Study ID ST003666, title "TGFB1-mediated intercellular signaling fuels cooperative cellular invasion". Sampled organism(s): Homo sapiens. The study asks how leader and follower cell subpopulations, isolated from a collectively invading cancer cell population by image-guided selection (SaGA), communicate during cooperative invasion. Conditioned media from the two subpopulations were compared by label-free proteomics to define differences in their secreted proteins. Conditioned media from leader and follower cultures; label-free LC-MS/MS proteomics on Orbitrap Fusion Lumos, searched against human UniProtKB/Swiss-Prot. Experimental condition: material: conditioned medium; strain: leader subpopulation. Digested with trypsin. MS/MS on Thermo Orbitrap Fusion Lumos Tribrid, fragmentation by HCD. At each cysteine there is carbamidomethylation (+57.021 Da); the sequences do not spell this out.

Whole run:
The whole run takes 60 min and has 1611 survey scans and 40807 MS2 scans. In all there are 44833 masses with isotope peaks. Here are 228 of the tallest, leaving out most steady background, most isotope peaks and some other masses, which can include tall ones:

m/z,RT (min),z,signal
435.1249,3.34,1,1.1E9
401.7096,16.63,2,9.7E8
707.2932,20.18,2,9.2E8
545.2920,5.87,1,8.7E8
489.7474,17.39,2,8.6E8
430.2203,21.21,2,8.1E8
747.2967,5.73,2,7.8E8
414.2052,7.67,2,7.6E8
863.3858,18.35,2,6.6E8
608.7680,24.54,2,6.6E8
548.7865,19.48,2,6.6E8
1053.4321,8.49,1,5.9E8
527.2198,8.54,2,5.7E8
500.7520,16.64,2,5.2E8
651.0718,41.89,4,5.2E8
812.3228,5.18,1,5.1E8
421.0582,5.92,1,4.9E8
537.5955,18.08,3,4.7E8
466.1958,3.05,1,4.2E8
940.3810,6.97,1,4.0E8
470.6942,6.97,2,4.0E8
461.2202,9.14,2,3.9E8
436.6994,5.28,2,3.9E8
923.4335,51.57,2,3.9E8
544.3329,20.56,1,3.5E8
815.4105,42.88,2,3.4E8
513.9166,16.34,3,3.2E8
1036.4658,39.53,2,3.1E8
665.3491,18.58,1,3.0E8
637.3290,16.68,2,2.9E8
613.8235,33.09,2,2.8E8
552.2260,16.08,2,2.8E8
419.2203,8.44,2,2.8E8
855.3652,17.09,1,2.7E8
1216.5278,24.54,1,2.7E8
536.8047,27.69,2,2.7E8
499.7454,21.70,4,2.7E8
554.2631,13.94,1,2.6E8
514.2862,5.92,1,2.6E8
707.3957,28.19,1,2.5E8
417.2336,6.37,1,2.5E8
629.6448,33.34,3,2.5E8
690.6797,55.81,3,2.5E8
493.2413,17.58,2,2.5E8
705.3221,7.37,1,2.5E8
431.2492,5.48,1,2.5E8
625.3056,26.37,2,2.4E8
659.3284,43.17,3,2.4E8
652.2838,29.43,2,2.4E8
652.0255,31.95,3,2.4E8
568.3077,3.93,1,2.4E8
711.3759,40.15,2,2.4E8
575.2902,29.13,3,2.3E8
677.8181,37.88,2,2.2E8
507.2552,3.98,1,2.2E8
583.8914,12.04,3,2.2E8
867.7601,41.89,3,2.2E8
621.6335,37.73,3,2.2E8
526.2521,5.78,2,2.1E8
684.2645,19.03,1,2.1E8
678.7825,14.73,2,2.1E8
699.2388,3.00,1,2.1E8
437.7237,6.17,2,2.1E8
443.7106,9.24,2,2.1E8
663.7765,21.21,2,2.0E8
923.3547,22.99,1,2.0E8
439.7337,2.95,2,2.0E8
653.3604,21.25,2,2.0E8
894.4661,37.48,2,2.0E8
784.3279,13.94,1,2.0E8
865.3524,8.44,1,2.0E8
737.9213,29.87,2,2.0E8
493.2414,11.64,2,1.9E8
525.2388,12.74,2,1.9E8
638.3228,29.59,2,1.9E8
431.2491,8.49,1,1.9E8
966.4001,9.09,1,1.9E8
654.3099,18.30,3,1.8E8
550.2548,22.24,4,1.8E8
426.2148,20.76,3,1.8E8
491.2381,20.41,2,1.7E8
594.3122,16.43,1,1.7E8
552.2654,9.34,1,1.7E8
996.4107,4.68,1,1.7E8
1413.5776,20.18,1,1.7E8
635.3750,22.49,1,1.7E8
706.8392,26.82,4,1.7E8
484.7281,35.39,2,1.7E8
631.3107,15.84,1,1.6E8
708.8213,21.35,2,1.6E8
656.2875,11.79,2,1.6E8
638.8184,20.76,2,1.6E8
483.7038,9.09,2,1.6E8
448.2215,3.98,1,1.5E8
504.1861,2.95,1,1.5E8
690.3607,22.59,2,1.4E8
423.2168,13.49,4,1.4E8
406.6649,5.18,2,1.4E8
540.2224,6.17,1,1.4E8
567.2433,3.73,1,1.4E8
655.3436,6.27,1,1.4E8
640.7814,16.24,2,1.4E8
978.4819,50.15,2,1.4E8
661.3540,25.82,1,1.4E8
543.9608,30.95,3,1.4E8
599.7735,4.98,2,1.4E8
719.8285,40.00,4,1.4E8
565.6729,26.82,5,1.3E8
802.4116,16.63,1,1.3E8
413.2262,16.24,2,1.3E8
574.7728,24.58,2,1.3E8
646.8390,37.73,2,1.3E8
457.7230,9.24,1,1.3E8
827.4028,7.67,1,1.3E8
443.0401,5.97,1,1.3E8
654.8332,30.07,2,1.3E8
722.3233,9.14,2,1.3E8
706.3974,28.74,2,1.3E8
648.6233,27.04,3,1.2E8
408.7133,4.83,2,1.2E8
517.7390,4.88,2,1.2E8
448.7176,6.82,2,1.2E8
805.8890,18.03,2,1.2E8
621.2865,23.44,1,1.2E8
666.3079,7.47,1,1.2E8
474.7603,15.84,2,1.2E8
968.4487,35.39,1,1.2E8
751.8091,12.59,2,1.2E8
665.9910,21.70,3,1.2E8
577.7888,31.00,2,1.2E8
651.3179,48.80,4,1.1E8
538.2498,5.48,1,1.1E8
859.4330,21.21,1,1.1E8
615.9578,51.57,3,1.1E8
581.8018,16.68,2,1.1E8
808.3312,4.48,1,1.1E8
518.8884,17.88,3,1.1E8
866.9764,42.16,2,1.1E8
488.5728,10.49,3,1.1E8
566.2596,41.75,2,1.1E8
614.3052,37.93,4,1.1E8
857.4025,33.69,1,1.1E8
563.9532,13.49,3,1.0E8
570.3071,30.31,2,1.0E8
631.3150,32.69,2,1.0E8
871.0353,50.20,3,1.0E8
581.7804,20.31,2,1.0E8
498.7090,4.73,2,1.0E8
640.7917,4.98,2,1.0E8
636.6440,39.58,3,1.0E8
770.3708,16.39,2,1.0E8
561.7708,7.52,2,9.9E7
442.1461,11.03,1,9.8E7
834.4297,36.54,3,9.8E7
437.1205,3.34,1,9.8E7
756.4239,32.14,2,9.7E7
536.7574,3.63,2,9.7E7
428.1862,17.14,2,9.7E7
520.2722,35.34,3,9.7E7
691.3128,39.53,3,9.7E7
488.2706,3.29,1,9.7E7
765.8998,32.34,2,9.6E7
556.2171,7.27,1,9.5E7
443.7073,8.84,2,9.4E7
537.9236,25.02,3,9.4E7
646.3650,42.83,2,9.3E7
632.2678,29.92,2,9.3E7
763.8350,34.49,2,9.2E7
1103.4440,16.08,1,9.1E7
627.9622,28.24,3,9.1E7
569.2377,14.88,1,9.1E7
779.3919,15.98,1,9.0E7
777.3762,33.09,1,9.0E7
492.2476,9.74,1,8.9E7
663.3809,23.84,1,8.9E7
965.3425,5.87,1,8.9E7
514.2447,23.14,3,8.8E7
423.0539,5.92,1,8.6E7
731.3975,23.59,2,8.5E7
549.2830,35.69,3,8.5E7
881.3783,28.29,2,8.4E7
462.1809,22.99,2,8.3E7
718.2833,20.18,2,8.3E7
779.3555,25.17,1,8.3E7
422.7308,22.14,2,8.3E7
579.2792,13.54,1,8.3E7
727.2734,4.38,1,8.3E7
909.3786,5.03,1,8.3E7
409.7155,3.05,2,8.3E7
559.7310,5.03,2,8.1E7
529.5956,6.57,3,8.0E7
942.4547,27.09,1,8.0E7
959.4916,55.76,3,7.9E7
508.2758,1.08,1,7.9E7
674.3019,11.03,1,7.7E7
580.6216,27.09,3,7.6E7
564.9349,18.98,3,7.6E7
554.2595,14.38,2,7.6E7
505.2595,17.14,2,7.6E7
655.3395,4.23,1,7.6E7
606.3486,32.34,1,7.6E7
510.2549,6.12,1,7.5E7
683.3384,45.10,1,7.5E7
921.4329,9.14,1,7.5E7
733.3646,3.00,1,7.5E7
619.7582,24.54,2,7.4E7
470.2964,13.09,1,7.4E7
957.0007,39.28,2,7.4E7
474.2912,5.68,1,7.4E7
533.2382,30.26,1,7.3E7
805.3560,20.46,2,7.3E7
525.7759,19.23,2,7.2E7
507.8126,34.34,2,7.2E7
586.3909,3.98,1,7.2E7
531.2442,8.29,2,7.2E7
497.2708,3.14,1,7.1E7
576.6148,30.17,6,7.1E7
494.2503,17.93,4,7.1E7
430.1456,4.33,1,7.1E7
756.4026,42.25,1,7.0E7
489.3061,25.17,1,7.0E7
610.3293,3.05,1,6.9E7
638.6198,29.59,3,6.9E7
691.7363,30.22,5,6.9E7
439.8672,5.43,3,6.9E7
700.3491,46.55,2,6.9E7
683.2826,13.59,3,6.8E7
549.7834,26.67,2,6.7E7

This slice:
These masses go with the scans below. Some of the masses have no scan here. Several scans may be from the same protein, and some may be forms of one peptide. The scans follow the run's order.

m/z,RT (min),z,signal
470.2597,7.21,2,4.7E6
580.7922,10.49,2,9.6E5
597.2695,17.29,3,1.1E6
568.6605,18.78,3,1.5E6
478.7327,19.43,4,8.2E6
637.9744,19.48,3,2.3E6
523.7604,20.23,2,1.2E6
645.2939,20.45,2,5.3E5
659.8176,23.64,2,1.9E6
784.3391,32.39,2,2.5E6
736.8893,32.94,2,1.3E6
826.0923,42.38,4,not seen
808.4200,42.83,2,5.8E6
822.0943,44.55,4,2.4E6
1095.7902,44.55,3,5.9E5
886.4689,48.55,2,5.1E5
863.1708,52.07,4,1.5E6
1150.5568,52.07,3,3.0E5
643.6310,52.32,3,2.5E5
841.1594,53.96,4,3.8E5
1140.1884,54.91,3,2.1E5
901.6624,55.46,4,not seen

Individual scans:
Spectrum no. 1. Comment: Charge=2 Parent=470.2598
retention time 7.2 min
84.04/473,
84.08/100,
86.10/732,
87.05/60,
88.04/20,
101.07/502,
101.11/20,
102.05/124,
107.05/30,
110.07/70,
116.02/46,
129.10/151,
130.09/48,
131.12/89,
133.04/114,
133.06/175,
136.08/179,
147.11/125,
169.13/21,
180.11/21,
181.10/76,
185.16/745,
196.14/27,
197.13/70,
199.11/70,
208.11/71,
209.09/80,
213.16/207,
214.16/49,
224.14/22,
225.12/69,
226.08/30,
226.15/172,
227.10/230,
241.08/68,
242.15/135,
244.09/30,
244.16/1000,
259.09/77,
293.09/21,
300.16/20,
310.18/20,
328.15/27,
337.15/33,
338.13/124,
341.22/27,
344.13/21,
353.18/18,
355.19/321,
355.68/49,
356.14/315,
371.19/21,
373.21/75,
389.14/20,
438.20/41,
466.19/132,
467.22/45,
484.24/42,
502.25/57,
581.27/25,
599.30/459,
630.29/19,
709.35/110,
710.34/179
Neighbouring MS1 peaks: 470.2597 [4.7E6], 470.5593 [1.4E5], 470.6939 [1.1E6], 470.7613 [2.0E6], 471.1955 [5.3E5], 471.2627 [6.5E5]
Marked peaks: y(1) +K (147.11), y(2) +P (244.16), y(3) +E (373.21), y(4) +E (502.25), y(5) +P (599.30), y(5)^2+ (300.16), b(2) +VL (213.16), b(3) +Q (341.22), y(1)-H2O (129.10), y(1)-NH3 (130.09), y(2)-H2O (226.15), y(3)-H2O (355.19), y(4)-H2O (484.24), y(6)-H2O (709.35), y(6)-NH3 (710.34), a(2) (185.16), internal-PE-CO (199.11), internal-PE-H2O (209.09), internal-LQ-CO (214.16), internal-PE (227.10), internal-EE-H2O (241.08), internal-LQ (242.15), internal-EE (259.09), internal-PEE-H2O (338.13), internal-PEE (356.14), immonium E-H2O (84.04), immonium K-NH3 (84.08), immonium L/I (86.10), immonium Q (101.07), immonium K (101.11), immonium E (102.05)
Interpretation: VLQPEEPK [0.99]
From: Calsyntenin-1 (CLSTN1, O94985)

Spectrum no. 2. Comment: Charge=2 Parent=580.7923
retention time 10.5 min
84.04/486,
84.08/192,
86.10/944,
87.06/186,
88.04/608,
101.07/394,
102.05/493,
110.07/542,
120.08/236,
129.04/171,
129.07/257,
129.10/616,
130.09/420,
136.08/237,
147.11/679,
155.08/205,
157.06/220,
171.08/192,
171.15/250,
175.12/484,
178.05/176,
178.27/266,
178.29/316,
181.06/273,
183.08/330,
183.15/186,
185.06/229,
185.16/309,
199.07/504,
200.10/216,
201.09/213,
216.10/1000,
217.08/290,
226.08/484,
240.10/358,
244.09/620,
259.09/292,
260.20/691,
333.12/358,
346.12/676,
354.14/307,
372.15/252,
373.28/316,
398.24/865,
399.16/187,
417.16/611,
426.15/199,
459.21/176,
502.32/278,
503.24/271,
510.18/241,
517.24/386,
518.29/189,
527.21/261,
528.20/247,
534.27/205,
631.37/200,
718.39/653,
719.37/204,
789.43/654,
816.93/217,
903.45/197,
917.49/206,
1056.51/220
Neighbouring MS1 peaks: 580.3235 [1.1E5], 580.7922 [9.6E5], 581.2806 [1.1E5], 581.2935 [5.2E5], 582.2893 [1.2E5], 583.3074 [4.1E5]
Marked peaks: y(1) +K (147.11), y(2) +L (260.20), y(3) +I (373.28), y(4) +E (502.32), y(5) +E (631.37), y(7) +AS (789.43), y(8) +Q (917.49), b(2) +NE (244.09), b(3) +Q (372.15), y(1)-H2O (129.10), y(1)-NH3 (130.09), b(2)-H2O (226.08), b(3)-H2O (354.14), a(1) (87.06), a(2) (216.10), internal-SEE (346.12), internal-ASEE (417.16), internal-SEEI (459.21), immonium E-H2O (84.04), immonium K-NH3 (84.08), immonium L/I (86.10), immonium Q (101.07), immonium E (102.05)
Interpretation: NEQASEEILK [0.99]
From: Protein SET (SET, Q01105)

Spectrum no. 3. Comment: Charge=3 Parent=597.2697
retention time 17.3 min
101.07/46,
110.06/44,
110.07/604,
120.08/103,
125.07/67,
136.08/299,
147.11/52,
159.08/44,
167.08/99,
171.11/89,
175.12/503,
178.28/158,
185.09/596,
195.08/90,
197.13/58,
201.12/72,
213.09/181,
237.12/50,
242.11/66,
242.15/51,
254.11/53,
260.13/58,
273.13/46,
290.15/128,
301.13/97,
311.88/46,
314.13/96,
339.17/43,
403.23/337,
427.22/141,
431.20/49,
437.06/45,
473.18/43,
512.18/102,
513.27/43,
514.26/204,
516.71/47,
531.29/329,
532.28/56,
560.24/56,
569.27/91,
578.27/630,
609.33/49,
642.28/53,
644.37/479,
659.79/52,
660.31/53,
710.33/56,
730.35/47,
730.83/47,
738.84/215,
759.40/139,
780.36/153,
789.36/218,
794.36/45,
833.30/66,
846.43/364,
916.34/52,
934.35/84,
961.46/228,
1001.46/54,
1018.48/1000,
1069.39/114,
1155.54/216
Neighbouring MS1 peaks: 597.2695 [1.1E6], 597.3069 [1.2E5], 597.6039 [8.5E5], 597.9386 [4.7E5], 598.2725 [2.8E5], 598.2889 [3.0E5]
Marked peaks: y(1) +R (175.12), y(2) +D (290.15), y(3) +L (403.23), y(4) +Q (531.29), y(5) +L (644.37), y(6) +D (759.40), y(7) +S (846.43), y(8) +D (961.46), y(9) +G (1018.48), y(10) +H (1155.54), y(10)^2+ (578.27), y(12)^2+ +TY (710.33), y(13)^2+ +G (738.84), y(14)^2+ +T (789.36), b(2) +DP (213.09), b(3) +T (314.13), y(4)-H2O (513.27), y(4)-NH3 (514.26), y(9)-NH3 (1001.46), y(10)-H2O^2+ (569.27), y(14)-H2O^2+ (780.36), b(2)-H2O (195.08), a(2) (185.09), internal-TG (159.08), internal-TGT-H2O (242.11), internal-LQ (242.15), internal-TGT (260.13), internal-YH-CO (273.13), internal-YH (301.13), internal-YHGD (473.18), immonium Q (101.07), immonium H (110.07), immonium Y (136.08)
Interpretation: DPTGTYHGDSDLQLDR [0.99]
From: Tubulin beta chain (TUBB, P07437)

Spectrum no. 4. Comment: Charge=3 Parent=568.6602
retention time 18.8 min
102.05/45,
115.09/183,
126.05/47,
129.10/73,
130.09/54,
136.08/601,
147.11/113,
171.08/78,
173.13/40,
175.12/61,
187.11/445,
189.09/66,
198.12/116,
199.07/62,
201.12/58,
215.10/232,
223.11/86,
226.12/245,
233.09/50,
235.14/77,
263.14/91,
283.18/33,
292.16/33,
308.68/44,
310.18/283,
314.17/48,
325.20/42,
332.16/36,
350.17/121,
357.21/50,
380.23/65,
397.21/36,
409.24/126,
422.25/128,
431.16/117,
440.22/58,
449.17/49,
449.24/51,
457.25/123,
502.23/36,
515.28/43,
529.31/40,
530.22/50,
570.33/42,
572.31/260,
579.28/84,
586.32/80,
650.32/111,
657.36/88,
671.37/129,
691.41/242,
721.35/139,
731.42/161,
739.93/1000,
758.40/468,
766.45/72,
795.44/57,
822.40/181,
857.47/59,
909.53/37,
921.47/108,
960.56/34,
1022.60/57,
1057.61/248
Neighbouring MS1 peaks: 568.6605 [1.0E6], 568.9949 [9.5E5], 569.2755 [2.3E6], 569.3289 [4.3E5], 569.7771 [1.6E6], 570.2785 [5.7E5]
Marked peaks: y(1) +R (175.12), y(4) +PAN (457.25), y(5) +L (570.33), y(7) +PV (766.45), y(9) +PP (960.56), y(10) +P (1057.61), y(10)^2+ (529.31), y(13)^2+ +PAR (691.41), y(14)^2+ +P (739.93), b(2) +PQ (226.12), y(4)-NH3 (440.22), y(14)-NH3^2+ (731.42), y(15)-NH3^2+ (795.44), a(2) (198.12), internal-PPP (292.16), internal-PAR (325.20), internal-PPAR (422.25)
Interpretation: PQPPARPPPPVLPANR [0.99]
From: Programmed cell death 6-interacting protein (PDCD6IP, Q8WUM4)

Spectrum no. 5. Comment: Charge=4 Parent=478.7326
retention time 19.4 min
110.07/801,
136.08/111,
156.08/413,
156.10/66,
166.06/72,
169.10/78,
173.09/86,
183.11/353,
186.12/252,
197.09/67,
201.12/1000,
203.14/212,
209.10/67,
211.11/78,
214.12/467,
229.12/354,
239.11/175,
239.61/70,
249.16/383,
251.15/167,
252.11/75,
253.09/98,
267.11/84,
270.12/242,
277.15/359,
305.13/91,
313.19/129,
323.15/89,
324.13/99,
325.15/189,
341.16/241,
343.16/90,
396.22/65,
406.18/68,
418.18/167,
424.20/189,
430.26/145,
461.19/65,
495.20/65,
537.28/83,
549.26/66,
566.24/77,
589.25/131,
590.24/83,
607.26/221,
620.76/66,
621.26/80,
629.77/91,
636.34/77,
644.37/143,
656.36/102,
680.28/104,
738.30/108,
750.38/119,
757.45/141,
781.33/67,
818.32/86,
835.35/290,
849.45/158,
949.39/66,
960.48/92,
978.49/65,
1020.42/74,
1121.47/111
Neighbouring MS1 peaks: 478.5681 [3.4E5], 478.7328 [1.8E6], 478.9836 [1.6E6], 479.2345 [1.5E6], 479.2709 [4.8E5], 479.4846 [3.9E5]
Marked peaks: y(1) +H (156.08), y(2) +N (270.12), y(3) +A (341.16), y(4)^2+ +H (239.61), y(5) +E (607.26), y(6) +M (738.30), y(7) +P (835.35), y(7)^2+ (418.18), y(8) +N (949.39), y(9) +A (1020.42), y(10) +T (1121.47), y(11)^2+ +H (629.77), b(2) +VE (229.12), b(7)^2+ (396.22), y(2)-H2O (252.11), y(2)-NH3 (253.09), y(3)-H2O (323.15), y(3)-NH3 (324.13), y(4)-NH3 (461.19), y(5)-H2O (589.25), y(7)-NH3 (818.32), y(11)-H2O^2+ (620.76), y(11)-NH3^2+ (621.26), b(2)-H2O (211.11), a(2) (201.12), internal-TA (173.09), internal-VN-CO (186.12), internal-HA (209.10), internal-VN (214.12), internal-HT (239.11), internal-IH (251.15), internal-EH (267.11), internal-VNV (313.19), internal-EVN-H2O (325.15), internal-EVN (343.16), internal-HTAN (424.20), internal-PMEH (495.20), internal-PMEHA (566.24), internal-PMEHAN (680.28), immonium H (110.07)
Interpretation: VEVNVIHTANPMEHANH [0.99]
From: Calsyntenin-1 (CLSTN1, O94985)

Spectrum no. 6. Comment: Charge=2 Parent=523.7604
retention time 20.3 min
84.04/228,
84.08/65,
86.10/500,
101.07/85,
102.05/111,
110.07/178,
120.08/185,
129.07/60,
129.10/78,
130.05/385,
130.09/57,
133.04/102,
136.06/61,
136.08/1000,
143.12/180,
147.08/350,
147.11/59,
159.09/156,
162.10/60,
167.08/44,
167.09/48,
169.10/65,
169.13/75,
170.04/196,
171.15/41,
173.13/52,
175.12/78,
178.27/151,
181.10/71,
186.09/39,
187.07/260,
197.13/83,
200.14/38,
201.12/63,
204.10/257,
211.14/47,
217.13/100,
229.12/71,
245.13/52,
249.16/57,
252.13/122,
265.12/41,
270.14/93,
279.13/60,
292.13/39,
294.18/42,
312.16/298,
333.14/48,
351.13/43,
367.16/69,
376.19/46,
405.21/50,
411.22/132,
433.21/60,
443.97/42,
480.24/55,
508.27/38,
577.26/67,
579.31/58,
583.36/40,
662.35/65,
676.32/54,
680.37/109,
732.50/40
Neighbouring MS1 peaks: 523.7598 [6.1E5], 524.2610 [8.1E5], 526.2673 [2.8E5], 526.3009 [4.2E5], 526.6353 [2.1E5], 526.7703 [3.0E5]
Marked peaks: y(1) +Q (147.08), y(2) +G (204.10), y(3) +Y (367.16), b(2) +VP (197.13), b(4) +VD (411.22), b(5) +P (508.27), b(6) +A (579.31), b(7) +T (680.37), y(1)-H2O (129.07), y(1)-NH3 (130.05), y(2)-H2O (186.09), y(2)-NH3 (187.07), b(7)-H2O (662.35), a(2) (169.13), internal-PAT-H2O (252.13), internal-PAT (270.14), internal-PVD (312.16), internal-PATY (433.21), internal-PVDPA (480.24), immonium Q-NH3 (84.04), immonium Q (101.07), immonium Y (136.08)
Interpretation: VPVDPATYGQ [0.99]
From: Gelsolin (GSN, P06396)

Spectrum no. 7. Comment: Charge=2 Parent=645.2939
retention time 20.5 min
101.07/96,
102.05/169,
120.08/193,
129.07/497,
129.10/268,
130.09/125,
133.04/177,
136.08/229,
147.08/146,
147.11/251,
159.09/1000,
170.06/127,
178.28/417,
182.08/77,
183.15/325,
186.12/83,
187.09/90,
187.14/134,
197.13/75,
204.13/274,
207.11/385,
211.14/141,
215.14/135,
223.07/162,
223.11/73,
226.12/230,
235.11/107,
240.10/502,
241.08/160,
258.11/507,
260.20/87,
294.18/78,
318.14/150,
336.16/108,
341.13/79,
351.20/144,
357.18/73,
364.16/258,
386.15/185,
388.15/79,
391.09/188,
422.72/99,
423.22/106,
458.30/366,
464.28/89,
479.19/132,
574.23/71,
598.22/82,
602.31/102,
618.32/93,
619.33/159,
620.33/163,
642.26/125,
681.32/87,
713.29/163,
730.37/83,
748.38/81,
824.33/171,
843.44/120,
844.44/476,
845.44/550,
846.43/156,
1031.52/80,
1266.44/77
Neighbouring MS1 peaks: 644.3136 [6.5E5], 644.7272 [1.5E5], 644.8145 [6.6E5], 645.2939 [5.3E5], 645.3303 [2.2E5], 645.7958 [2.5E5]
Marked peaks: y(1) +K (147.11), y(2) +G (204.13), y(3) +C (364.16), y(4) +D (479.19), y(5) +Y (642.26), y(6) +A (713.29), b(2) +SF (235.11), b(3) +T (336.16), y(1)-H2O (129.10), y(1)-NH3 (130.09), y(2)-H2O (186.12), y(7)-NH3 (824.33), b(3)-H2O (318.14), a(2) (207.11), immonium Q (101.07), immonium F (120.08), immonium C(cam) (133.04), immonium Y (136.08)
Interpretation: SFTIQAYDCGK [0.99]
From: Calsyntenin-1 (CLSTN1, O94985)

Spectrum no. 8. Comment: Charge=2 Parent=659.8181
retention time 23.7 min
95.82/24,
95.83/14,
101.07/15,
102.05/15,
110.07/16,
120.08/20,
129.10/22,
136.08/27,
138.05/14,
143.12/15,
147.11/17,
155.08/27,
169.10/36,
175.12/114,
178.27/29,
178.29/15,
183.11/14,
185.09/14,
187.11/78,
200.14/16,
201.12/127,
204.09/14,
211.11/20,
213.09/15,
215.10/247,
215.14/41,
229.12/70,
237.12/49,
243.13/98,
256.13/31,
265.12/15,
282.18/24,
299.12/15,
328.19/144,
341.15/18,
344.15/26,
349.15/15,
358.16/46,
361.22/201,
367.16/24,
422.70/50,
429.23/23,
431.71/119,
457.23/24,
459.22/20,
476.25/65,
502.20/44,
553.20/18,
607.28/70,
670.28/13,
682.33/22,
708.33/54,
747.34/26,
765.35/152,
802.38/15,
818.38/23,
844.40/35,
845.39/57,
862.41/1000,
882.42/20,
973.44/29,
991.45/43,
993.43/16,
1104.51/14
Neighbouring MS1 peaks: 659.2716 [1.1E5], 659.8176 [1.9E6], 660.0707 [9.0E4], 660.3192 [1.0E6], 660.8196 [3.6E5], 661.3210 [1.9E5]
Marked peaks: y(1) +R (175.12), y(3) +SV (361.22), y(4) +D (476.25), y(5) +M (607.28), y(6) +T (708.33), y(7) +G (765.35), y(8) +P (862.41), y(8)^2+ (431.71), y(9) +E (991.45), b(2) +VD (215.10), b(3) +L (328.19), b(4) +E (457.23), y(4)-NH3 (459.22), y(7)-H2O (747.34), y(8)-H2O (844.40), y(8)-H2O^2+ (422.70), y(9)-H2O (973.44), a(2) (187.11), a(4) (429.23), internal-PG (155.08), internal-DL-CO (201.12), internal-LE-CO (215.14), internal-DL (229.12), internal-LE (243.13), internal-PGT (256.13), internal-DLE (358.16), internal-PGTMD (502.20), immonium E (102.05)
Interpretation: VDLEPGTMDSVR [0.99]
From: Tubulin beta chain (TUBB, P07437) (or a close relative)

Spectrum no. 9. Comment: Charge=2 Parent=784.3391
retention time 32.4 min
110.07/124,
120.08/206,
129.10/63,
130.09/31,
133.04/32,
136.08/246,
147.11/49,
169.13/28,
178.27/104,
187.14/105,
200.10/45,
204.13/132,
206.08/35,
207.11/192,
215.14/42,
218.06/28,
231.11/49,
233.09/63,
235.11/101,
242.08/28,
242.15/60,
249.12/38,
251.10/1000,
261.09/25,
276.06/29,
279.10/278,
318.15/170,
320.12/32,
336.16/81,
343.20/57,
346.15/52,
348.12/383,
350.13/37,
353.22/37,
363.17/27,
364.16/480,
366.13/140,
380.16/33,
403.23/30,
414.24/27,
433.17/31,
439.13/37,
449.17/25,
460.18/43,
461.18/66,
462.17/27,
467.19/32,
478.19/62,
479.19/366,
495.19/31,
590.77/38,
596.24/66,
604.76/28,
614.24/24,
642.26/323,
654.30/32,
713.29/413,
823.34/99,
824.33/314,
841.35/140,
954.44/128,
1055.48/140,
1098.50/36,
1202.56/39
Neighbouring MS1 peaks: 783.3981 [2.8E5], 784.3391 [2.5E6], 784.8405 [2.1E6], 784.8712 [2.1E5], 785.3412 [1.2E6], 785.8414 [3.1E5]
Relative to scan 7, this peptide measures about 278.09 Da heavier. Recurring here: scan 7's y(1), y(2), y(3), y(4), y(5) and y(6). Moved by the same mass: that scan's b(3) to 614.24 (b(5) here).
Marked peaks: y(1) +K (147.11), y(2) +G (204.13), y(3) +C (364.16), y(4) +D (479.19), y(5) +Y (642.26), y(6) +A (713.29), y(7) +Q (841.35), y(8) +I (954.44), y(9) +T (1055.48), y(10) +F (1202.56), b(2) +DY (279.10), b(3) +S (366.13), b(5) +FT (614.24), y(1)-H2O (129.10), y(1)-NH3 (130.09), y(4)-NH3 (462.17), y(7)-H2O (823.34), y(7)-NH3 (824.33), b(2)-H2O (261.09), b(3)-H2O (348.12), b(4)-H2O (495.19), a(2) (251.10), internal-TI-CO (187.14), internal-QA (200.10), internal-SF-CO (207.11), internal-TI (215.14), internal-CG (218.06), internal-FT-H2O (231.11), internal-SF (235.11), internal-IQ (242.15), internal-FT (249.12), internal-DC (276.06), internal-SFT-H2O (318.15), internal-SFT (336.16), internal-TIQ (343.20), internal-AYD (350.13), internal-QAY (363.17), internal-TIQA (414.24), internal-YDC (439.13), internal-QAYD (478.19), immonium F (120.08), immonium C(cam) (133.04), immonium Y (136.08)
Interpretation: DYSFTIQAYDCGK [0.99]
From: Calsyntenin-1 (CLSTN1, O94985)

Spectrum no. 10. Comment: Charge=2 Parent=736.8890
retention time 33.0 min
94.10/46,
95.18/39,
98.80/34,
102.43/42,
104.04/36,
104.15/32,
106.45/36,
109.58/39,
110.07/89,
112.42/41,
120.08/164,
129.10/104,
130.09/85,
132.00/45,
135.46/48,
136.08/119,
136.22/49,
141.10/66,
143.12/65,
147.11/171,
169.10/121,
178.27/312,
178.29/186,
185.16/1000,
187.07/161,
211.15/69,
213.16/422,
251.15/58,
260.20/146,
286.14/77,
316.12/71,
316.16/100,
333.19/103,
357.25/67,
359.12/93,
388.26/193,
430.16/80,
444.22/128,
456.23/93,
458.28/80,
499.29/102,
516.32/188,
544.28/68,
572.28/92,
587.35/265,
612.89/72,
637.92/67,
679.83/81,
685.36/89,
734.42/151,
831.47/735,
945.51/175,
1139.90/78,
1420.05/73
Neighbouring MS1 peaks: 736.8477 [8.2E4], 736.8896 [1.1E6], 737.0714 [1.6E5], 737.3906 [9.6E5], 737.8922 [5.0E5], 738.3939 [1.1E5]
Marked peaks: y(1) +K (147.11), y(2) +L (260.20), y(4) +GA (388.26), y(5) +Q (516.32), y(6) +A (587.35), y(7) +F (734.42), y(8) +P (831.47), y(9) +N (945.51), b(2) +LV (213.16), y(1)-H2O (129.10), y(1)-NH3 (130.09), y(5)-NH3 (499.29), a(2) (185.16), internal-AD (187.07), internal-VAD (286.14), internal-ADE (316.12), internal-PFA (316.16), internal-DEN (359.12), internal-ADEN (430.16), internal-PFAQ (444.22), internal-PFAQGA (572.28), immonium F (120.08)
Interpretation: LVADENPFAQGALK [0.99]
From: Gelsolin (GSN, P06396)

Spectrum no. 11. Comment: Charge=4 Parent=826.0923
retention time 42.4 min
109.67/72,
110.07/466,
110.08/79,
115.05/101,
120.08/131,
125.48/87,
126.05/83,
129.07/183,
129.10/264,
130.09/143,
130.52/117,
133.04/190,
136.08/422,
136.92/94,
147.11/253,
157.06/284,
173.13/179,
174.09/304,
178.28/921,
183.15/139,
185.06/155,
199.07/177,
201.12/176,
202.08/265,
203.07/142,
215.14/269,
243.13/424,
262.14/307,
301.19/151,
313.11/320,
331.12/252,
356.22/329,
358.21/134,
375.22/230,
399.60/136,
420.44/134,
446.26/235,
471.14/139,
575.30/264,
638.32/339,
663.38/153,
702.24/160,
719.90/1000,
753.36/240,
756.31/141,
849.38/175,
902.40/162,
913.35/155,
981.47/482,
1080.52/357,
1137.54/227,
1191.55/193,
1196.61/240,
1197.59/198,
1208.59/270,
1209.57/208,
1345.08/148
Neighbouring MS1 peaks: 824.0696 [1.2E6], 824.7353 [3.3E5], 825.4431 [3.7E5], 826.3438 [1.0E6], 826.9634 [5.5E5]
Marked peaks: y(1) +K (147.11), y(2) +D (262.14), y(3) +L (375.22), y(4) +A (446.26), y(5) +E (575.30), b(2) +NS (202.08), y(1)-H2O (129.10), y(1)-NH3 (130.09), y(8)-NH3 (981.47), b(2)-NH3 (185.06), a(2) (174.09), immonium H (110.07), immonium C(cam) (133.04), immonium Y (136.08)
Interpretation: NSDSECPLSHDGYCLHDGVCM[Oxidation]YIEALDK [0.60]
From: Pro-epidermal growth factor (EGF, P01133), if the peptide is right

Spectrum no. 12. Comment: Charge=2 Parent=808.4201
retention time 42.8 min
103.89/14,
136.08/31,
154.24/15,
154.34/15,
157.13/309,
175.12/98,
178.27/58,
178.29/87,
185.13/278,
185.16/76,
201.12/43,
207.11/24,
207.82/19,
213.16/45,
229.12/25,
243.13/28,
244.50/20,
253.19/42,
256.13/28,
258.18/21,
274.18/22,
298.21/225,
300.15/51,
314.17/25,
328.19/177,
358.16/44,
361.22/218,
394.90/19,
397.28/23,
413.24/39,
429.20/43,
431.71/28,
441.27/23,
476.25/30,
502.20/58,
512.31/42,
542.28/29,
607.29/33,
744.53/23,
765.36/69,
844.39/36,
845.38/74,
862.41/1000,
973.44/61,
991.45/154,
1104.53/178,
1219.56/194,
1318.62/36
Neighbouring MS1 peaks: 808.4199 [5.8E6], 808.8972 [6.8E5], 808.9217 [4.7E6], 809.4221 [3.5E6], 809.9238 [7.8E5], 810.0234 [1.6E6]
Compared with scan 8, this peptide measures about 297.20 Da heavier. The peaks in common include that scan's y(1), y(3), y(4), y(5), y(7), y(8), y(8)^2+ and y(9). Shifted by that mass: scan 8's b(2) to 512.31 (b(5) here).
Marked peaks: y(1) +R (175.12), y(2) +V (274.18), y(3) +S (361.22), y(4) +D (476.25), y(5) +M (607.29), y(7) +GT (765.36), y(8) +P (862.41), y(8)^2+ (431.71), y(9) +E (991.45), y(10) +L (1104.53), y(11) +D (1219.56), y(12) +V (1318.62), b(2) +AI (185.13), b(3) +L (298.21), b(4) +V (397.28), b(5) +D (512.31), y(8)-H2O (844.39), y(8)-NH3 (845.38), y(9)-H2O (973.44), a(2) (157.13), internal-LV-CO (185.16), internal-DL-CO (201.12), internal-LV (213.16), internal-DL (229.12), internal-LE (243.13), internal-PGT (256.13), internal-LVD (328.19), internal-DLE (358.16), internal-ILVD (441.27), internal-PGTMD (502.20)
Interpretation: AILVDLEPGTMDSVR [0.99]
From: Tubulin beta chain (TUBB, P07437) (or a close relative)

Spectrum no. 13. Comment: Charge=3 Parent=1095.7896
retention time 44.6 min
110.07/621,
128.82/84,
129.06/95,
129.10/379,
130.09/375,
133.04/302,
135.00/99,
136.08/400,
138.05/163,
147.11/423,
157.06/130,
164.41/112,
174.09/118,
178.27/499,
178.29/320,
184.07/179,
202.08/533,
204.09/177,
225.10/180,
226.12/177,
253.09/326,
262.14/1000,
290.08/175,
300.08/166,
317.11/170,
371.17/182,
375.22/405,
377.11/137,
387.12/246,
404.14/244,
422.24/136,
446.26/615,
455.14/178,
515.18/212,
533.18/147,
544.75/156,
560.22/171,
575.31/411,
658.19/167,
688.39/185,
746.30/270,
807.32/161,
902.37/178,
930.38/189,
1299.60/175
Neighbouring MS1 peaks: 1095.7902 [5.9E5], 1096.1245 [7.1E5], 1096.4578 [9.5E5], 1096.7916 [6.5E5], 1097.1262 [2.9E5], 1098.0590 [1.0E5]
Marked peaks: y(1) +K (147.11), y(2) +D (262.14), y(3) +L (375.22), y(4) +A (446.26), y(5) +E (575.31), y(6) +I (688.39), b(2) +NS (202.08), b(3) +D (317.11), b(4) +S (404.14), b(5) +E (533.18), y(1)-H2O (129.10), y(1)-NH3 (130.09), b(2)-H2O (184.07), b(3)-NH3 (300.08), b(4)-NH3 (387.12), b(5)-H2O (515.18), a(2) (174.09), internal-SH (225.10), internal-HD (253.09), internal-EC (290.08), internal-CPL (371.17), internal-SEC (377.11), internal-CMY (455.14), immonium H (110.07), immonium C(cam) (133.04), immonium Y (136.08)
Interpretation: NSDSECPLSHDGYCLHDGVCMYIEALDK [0.90]
From: Pro-epidermal growth factor (EGF, P01133)

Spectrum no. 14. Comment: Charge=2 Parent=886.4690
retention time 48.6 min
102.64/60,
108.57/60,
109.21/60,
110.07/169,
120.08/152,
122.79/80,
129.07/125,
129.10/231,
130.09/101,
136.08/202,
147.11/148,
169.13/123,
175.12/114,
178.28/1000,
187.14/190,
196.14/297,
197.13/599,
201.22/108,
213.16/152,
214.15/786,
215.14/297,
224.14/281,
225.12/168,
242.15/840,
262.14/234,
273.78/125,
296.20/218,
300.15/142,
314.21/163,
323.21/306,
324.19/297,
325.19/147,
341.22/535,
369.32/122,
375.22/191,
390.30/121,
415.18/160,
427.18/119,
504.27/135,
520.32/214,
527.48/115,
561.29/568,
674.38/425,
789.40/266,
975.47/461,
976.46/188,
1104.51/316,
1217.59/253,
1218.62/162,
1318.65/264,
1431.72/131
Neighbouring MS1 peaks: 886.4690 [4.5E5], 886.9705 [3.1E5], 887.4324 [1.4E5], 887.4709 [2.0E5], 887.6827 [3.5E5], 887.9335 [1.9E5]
Marked peaks: y(1) +K (147.11), y(2) +D (262.14), y(3) +L (375.22), y(4) +E (504.27), y(5) +G (561.29), y(6) +L (674.38), y(7) +D (789.40), y(9) +GE (975.47), y(10) +E (1104.51), y(11) +L (1217.59), y(12) +T (1318.65), y(13) +L (1431.72), b(2) +QL (242.15), b(3) +V (341.22), y(1)-H2O (129.10), y(1)-NH3 (130.09), b(2)-H2O (224.14), b(2)-NH3 (225.12), b(3)-H2O (323.21), b(3)-NH3 (324.19), a(2) (214.15), internal-LT-CO (187.14), internal-LT-H2O (197.13), internal-LV (213.16), internal-LT (215.14), internal-VLT-H2O (296.20), internal-VLT (314.21), internal-GEDL (415.18)
Interpretation: QLVLTLEGEDLGELDK [0.99]
From: Calsyntenin-1 (CLSTN1, O94985)

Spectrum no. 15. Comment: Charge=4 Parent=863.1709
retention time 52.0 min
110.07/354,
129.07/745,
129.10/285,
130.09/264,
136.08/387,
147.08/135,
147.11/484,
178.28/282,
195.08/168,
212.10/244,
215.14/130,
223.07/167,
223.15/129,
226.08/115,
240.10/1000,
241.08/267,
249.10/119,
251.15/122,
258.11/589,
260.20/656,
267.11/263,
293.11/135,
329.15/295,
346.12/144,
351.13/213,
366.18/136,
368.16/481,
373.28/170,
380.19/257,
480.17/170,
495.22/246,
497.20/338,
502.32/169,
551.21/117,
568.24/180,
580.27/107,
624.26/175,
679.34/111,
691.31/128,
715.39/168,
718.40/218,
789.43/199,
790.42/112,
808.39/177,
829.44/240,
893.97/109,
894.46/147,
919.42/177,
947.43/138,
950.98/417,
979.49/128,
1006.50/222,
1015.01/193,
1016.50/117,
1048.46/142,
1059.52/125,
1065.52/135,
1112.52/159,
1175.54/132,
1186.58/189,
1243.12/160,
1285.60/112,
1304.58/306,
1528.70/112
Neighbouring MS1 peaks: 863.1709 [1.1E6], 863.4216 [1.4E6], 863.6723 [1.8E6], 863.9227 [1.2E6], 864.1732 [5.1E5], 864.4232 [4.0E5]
Compared with scan 2, this peptide measures about 2289.08 Da heavier. Recurring here: scan 2's y(1), y(2), y(3), y(4) and y(7).
Marked peaks: y(1) +K (147.11), y(2) +L (260.20), y(3) +I (373.28), y(4) +E (502.32), y(6) +SE (718.40), y(7) +A (789.43), y(12)^2+ (715.39), y(14)^2+ +ID (829.44), y(15)^2+ +E (893.97), y(16)^2+ +N (950.98), y(17)^2+ +Q (1015.01), y(20)^2+ +DEV (1186.58), y(21)^2+ +I (1243.12), b(2) +EQ (258.11), y(1)-H2O (129.10), y(1)-NH3 (130.09), y(17)-NH3^2+ (1006.50), b(2)-H2O (240.10), b(2)-NH3 (241.08), b(3)-H2O (368.16), b(4)-H2O (497.20), b(5)-H2O (568.24), b(8)-H2O (947.43), b(10)-H2O (1175.54), b(11)-H2O (1304.58), internal-HI-CO (223.15), internal-EH-H2O (249.10), internal-HI (251.15), internal-EH (267.11), internal-QEA (329.15), internal-SEE (346.12), internal-HID (366.18), internal-IEH (380.19), internal-EHID (495.22), immonium H (110.07), y(15)^2+ 13C (894.46)
Interpretation: EQQEAIEHIDEVQNEIDRLNEQASEEILK [0.99]
From: Protein SET (SET, Q01105)

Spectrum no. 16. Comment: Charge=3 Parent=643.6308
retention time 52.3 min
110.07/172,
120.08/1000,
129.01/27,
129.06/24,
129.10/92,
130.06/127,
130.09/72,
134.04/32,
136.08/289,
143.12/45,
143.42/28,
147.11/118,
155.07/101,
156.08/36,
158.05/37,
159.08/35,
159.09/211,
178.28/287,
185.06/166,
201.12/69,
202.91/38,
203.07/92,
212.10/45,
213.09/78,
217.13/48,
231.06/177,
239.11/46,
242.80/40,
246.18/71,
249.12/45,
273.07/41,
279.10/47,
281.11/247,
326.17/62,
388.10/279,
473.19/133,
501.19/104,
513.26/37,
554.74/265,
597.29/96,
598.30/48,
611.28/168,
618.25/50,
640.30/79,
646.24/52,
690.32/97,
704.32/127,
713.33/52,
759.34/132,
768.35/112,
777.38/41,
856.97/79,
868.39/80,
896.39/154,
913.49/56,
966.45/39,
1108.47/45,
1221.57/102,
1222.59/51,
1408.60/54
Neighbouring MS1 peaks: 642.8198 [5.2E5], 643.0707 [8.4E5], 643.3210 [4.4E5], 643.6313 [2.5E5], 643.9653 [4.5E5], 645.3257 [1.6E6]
Marked peaks: y(1) +D (134.04), y(2) +F (281.11), b(2) +YD (279.10), b(5) +TEH (646.24), b(6) +L (759.34), b(7) +H (896.39), b(9) +PD (1108.47), b(9)^2+ (554.74), b(10) +L (1221.57), b(10)^2+ (611.28), b(11)^2+ +W (704.32), b(12)^2+ +Q (768.35), y(5)-H2O (690.32), a(5) (618.25), a(7) (868.39), internal-PD (213.09), internal-PDL (326.17), immonium H (110.07), immonium F (120.08), immonium Y (136.08), immonium W (159.09)
Interpretation: YDTEHLHPDLWQIFD [0.99]
From: Multifunctional procollagen lysine hydroxylase and glycosyltransferase LH3 (PLOD3, O60568)

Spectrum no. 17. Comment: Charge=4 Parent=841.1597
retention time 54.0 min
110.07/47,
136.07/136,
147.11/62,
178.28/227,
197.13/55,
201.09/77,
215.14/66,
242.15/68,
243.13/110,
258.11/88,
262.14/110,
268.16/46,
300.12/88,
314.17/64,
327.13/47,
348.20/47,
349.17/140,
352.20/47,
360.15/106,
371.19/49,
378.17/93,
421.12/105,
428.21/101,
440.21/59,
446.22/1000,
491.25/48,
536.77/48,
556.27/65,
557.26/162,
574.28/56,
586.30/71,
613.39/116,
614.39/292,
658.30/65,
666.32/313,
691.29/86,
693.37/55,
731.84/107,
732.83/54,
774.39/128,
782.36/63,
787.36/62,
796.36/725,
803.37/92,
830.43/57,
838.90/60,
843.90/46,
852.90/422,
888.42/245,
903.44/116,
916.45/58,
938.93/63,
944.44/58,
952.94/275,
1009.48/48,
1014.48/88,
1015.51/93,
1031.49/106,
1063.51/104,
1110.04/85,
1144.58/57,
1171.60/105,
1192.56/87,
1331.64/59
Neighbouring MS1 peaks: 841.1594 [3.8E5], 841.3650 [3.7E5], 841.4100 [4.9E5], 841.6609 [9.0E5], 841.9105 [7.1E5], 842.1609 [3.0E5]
Marked peaks: y(1) +K (147.11), y(2) +D (262.14), y(3) +S (349.17), y(4) +P (446.22), y(5) +Q (574.28), y(7) +SL (774.39), y(8) +E (903.44), y(9) +Q (1031.49), y(10) +I (1144.58), b(3) +PLH (348.20), b(6) +TLM (693.37), b(7) +H (830.43), b(9) +GQ (1015.51), b(10)^2+ +G (536.77), b(11) +V (1171.60), b(11)^2+ (586.30), b(12) +C (1331.64), b(12)^2+ (666.32), b(13)^2+ +M (731.84), b(14)^2+ +E (796.36), b(15)^2+ +L (852.90), b(16)^2+ +A (888.42), b(17)^2+ +E (952.94), b(18)^2+ +I (1009.48), y(4)-H2O (428.21), y(5)-H2O (556.27), y(5)-NH3 (557.26), y(9)-NH3 (1014.48), b(14)-H2O^2+ (787.36), b(15)-H2O^2+ (843.90), internal-TL-H2O (197.13), internal-AE (201.09), internal-TL (215.14), internal-IQ (242.15), internal-EL (243.13), internal-QE (258.11), internal-PSD (300.12), internal-ELA (314.17), internal-IQE (371.19), internal-CME (421.12), immonium H (110.07)
Interpretation: PLHTLMHGQGVCMELAEIEAIQESLQPSDK [0.99]
From: Insulin-like growth factor-binding protein 4 (IGFBP4, P22692)

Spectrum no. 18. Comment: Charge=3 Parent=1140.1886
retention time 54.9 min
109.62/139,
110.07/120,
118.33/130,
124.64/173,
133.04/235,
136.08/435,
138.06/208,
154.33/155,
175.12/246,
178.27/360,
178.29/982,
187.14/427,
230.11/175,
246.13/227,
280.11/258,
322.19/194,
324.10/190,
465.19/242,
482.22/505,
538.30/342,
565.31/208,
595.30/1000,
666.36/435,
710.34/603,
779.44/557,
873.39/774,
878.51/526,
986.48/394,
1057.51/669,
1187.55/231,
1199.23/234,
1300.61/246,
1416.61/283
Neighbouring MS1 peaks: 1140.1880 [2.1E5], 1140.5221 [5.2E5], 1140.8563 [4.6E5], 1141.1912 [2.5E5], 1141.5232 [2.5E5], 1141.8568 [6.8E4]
Marked peaks: y(1) +R (175.12), y(2) +F (322.19), y(3) +C (482.22), y(4) +I (595.30), y(5) +D (710.34), y(6) +Y (873.39), y(7) +L (986.48), y(8) +A (1057.51), y(10) +NE (1300.61), b(5) (538.30), b(6) +Q (666.36), b(7) +L (779.44), b(8) +V (878.51), y(3)-NH3 (465.19), a(2) (187.14), internal-YC (324.10), immonium H (110.07), immonium C(cam) (133.04), immonium Y (136.08)
Interpretation: TLSVHQLVENTDETYCIDNEALYDICFR [0.90]
From: Tubulin beta chain (TUBB, P07437) (or a close relative)

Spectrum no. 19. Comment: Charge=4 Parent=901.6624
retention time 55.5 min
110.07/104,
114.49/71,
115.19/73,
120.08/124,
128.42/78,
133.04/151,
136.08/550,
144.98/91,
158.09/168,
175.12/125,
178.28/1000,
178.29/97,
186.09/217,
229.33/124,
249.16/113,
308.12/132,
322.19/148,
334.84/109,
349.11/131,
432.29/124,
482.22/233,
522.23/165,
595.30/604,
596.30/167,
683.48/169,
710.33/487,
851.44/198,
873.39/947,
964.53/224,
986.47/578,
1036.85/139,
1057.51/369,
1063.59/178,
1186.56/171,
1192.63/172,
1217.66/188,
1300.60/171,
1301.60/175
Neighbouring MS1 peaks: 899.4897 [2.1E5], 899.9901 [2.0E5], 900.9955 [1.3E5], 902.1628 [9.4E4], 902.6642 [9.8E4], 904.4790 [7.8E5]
Compared with scan 18, this peptide measures about 185.08 Da heavier. Shared peaks include scan 18's y(2), y(3), y(4), y(5), y(6), y(7), y(8) and y(10). Moved by the same mass: that scan's b(6) to 851.44 (b(8) here), b(7) to 964.53 (b(9) here), b(8) to 1063.59 (b(10) here).
Marked peaks: y(1) +R (175.12), y(2) +F (322.19), y(3) +C (482.22), y(4) +I (595.30), y(5) +D (710.33), y(6) +Y (873.39), y(7) +L (986.47), y(8) +A (1057.51), y(9) +E (1186.56), y(10) +N (1300.60), b(2) +NA (186.09), b(8) (851.44), b(9) +L (964.53), b(10) +V (1063.59), b(11) +E (1192.63), a(2) (158.09), immonium H (110.07), immonium F (120.08), immonium C(cam) (133.04), immonium Y (136.08), y(10) 13C (1301.60)
Interpretation: NATLSVHQLVENTDETYCIDNEALYDICFR [0.99]
From: Tubulin beta chain (TUBB, P07437) (or a close relative)

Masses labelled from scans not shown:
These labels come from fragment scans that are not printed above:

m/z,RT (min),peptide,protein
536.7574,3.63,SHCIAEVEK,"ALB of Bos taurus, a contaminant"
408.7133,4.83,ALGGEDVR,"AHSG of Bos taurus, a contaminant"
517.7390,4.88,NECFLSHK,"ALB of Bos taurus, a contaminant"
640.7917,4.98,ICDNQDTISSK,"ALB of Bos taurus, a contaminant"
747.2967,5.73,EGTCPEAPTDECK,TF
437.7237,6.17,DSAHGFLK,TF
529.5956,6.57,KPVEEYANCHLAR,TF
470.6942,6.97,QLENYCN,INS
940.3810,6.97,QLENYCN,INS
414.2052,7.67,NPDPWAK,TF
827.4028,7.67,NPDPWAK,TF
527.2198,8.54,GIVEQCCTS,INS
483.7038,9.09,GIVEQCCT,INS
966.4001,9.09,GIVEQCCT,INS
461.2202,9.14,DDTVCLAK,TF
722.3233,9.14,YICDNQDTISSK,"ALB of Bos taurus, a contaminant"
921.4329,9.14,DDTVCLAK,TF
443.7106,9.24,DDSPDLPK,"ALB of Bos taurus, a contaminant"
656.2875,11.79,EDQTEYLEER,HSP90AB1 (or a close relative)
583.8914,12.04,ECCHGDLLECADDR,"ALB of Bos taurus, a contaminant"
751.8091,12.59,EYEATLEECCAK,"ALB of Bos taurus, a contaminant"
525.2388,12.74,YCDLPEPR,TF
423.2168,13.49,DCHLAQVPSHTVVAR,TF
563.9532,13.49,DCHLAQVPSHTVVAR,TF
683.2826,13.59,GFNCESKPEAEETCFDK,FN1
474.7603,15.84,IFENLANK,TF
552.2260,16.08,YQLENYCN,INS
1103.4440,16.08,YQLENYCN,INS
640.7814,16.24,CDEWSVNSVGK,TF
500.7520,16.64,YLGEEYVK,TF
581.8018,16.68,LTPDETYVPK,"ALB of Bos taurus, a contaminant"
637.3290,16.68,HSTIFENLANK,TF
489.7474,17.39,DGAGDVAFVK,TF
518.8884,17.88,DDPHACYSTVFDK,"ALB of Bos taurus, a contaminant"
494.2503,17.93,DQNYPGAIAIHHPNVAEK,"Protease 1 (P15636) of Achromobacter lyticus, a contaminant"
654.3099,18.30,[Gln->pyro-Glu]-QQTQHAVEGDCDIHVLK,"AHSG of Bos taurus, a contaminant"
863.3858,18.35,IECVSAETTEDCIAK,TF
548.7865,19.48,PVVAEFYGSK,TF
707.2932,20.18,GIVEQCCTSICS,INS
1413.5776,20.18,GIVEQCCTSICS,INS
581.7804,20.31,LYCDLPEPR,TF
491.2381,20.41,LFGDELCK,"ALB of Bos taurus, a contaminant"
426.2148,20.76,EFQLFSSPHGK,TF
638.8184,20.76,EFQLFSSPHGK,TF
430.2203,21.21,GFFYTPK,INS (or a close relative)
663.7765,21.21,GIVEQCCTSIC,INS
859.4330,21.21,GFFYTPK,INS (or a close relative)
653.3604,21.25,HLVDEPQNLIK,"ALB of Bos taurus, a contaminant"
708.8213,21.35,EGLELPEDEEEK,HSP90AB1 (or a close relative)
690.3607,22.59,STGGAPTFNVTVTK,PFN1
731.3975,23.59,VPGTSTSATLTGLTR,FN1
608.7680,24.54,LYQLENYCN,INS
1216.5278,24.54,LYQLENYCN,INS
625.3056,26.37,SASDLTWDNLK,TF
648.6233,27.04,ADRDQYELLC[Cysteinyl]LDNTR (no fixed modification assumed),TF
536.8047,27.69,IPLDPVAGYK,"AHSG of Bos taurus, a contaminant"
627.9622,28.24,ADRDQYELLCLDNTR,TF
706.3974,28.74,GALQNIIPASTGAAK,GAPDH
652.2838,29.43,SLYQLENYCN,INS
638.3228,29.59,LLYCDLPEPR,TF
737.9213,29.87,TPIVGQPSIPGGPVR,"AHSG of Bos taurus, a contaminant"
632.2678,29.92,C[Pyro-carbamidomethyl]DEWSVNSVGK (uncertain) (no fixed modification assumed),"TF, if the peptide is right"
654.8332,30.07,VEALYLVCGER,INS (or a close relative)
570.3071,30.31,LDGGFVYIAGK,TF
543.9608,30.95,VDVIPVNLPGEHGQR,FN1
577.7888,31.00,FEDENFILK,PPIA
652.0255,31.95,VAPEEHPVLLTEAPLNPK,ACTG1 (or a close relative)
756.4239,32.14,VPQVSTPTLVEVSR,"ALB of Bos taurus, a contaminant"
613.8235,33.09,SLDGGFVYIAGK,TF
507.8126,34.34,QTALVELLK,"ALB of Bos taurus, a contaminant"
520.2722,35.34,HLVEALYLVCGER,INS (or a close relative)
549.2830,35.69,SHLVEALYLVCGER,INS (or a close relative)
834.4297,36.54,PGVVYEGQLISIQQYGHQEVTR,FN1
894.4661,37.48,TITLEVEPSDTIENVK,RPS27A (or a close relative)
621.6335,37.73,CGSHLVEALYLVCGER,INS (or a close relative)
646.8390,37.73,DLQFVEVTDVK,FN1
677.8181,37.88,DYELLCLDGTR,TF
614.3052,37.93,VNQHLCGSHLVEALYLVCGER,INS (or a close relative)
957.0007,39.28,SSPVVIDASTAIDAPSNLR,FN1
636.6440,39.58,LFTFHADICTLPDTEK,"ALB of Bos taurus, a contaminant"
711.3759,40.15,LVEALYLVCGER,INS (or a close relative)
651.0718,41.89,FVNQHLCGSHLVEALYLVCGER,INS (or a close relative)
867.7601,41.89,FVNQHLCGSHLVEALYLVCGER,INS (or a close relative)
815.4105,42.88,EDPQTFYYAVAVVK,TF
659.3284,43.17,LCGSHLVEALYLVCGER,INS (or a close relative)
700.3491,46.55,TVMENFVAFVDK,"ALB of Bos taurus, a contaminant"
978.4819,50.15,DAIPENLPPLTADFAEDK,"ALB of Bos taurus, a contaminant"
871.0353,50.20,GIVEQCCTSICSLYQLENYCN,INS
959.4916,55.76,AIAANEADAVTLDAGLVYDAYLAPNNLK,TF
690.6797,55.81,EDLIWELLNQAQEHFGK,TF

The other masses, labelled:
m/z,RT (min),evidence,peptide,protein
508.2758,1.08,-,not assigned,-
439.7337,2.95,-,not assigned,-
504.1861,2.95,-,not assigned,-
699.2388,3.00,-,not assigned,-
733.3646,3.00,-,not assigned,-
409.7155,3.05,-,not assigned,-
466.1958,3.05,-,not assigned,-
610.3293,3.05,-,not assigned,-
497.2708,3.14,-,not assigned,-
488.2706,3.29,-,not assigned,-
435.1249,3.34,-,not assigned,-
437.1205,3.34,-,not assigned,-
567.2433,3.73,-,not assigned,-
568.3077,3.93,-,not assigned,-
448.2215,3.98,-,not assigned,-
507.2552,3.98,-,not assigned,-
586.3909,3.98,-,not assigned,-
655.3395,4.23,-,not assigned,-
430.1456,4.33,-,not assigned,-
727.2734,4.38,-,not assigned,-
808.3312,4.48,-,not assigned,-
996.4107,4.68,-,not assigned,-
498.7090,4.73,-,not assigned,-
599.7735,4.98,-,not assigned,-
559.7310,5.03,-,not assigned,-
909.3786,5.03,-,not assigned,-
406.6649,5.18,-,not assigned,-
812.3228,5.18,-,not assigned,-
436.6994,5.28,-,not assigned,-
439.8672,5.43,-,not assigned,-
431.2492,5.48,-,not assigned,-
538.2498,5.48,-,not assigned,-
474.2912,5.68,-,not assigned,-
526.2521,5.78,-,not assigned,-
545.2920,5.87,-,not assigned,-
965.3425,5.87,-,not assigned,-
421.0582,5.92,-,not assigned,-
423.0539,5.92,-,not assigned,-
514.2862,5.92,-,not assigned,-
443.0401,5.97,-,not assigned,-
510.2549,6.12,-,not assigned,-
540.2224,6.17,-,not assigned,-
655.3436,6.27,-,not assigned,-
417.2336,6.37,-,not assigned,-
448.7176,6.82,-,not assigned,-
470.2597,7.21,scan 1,VLQPEEPK,CLSTN1
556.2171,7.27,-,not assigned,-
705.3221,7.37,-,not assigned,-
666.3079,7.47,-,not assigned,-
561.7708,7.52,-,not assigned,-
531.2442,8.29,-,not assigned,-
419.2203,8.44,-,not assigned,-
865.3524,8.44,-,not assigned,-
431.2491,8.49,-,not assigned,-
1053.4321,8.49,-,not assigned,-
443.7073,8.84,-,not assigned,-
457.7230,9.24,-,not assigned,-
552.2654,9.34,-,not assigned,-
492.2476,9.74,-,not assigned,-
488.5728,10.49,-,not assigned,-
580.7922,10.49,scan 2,NEQASEEILK,SET
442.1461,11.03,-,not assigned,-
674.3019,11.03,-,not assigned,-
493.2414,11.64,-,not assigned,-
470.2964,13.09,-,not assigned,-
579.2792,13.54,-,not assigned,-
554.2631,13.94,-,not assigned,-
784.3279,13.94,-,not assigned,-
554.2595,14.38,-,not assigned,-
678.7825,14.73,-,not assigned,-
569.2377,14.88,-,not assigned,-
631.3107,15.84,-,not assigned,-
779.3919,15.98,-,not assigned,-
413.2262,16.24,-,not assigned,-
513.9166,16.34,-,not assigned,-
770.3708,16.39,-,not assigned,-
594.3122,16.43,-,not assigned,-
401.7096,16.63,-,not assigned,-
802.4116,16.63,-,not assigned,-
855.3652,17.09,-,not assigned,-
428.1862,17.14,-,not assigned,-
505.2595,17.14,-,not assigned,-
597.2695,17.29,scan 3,DPTGTYHGDSDLQLDR,TUBB
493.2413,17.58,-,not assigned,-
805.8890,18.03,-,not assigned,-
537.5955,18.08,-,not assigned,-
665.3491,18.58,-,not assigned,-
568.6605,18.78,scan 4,PQPPARPPPPVLPANR,PDCD6IP
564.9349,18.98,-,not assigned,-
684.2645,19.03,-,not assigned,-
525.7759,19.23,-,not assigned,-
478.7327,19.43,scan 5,VEVNVIHTANPMEHANH,CLSTN1
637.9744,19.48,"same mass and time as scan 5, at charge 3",VEVNVIHTANPMEHANH,CLSTN1
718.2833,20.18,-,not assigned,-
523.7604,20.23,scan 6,VPVDPATYGQ,GSN
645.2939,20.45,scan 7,SFTIQAYDCGK,CLSTN1
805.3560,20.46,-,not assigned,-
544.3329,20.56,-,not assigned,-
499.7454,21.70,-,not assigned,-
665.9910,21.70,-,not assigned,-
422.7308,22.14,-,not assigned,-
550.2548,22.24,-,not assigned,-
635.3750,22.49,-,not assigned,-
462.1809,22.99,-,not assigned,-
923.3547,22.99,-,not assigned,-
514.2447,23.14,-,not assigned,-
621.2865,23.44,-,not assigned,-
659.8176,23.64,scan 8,VDLEPGTMDSVR,TUBB (or a close relative)
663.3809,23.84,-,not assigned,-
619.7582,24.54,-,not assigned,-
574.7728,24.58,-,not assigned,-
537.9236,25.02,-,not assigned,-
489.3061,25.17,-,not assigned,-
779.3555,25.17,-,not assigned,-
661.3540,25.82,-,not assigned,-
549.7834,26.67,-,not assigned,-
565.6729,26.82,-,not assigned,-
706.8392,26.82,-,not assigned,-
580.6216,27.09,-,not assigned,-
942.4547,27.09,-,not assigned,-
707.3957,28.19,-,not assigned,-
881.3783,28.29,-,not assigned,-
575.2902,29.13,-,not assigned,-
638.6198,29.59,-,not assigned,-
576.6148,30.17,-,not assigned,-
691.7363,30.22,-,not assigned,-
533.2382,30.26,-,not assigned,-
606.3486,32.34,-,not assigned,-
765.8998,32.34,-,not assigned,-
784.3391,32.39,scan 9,DYSFTIQAYDCGK,CLSTN1
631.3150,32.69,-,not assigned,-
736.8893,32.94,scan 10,LVADENPFAQGALK,GSN
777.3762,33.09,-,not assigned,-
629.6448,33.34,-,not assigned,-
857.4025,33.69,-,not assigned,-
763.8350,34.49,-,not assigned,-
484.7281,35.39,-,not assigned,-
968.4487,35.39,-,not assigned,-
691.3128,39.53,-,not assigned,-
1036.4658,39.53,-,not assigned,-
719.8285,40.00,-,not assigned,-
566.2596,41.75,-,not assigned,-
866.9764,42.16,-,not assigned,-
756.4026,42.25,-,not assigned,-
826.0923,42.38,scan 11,NSDSECPLSHDGYCLHDGVCM[Oxidation]YIEALDK (uncertain),"EGF, if the peptide is right"
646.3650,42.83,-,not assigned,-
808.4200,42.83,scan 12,AILVDLEPGTMDSVR,TUBB (or a close relative)
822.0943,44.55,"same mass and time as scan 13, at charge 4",NSDSECPLSHDGYCLHDGVCMYIEALDK,EGF
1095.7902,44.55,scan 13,NSDSECPLSHDGYCLHDGVCMYIEALDK,EGF
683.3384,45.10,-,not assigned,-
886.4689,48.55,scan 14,QLVLTLEGEDLGELDK,CLSTN1
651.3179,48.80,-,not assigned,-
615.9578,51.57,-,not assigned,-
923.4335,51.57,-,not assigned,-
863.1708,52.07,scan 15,EQQEAIEHIDEVQNEIDRLNEQASEEILK,SET
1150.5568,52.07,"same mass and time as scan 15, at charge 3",EQQEAIEHIDEVQNEIDRLNEQASEEILK,SET
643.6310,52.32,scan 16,YDTEHLHPDLWQIFD,PLOD3
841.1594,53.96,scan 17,PLHTLMHGQGVCMELAEIEAIQESLQPSDK,IGFBP4
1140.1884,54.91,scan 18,TLSVHQLVENTDETYCIDNEALYDICFR,TUBB (or a close relative)
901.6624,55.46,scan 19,NATLSVHQLVENTDETYCIDNEALYDICFR,TUBB (or a close relative)

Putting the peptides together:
- Scans 1, 5, 7, 9 and 14: 5 peptides of Calsyntenin-1 (CLSTN1, O94985). These scans cover residues 123-135, 585-600, 647-654 and 808-824 of its 981 residues.
- Scans 2 and 15: 2 peptides of Protein SET (SET, Q01105). These scans cover residues 40-68 of its 290 residues.
- Scans 3, 8, 12, 18 and 19: 5 peptides of Tubulin beta chain (TUBB, P07437). These scans cover residues 31-46, 63-77 and 184-213 of its 444 residues. 4 of the peptides could also come from a close relative.
- Scans 6 and 10: 2 peptides of Gelsolin (GSN, P06396). These scans cover residues 314-327 and 458-467 of its 782 residues.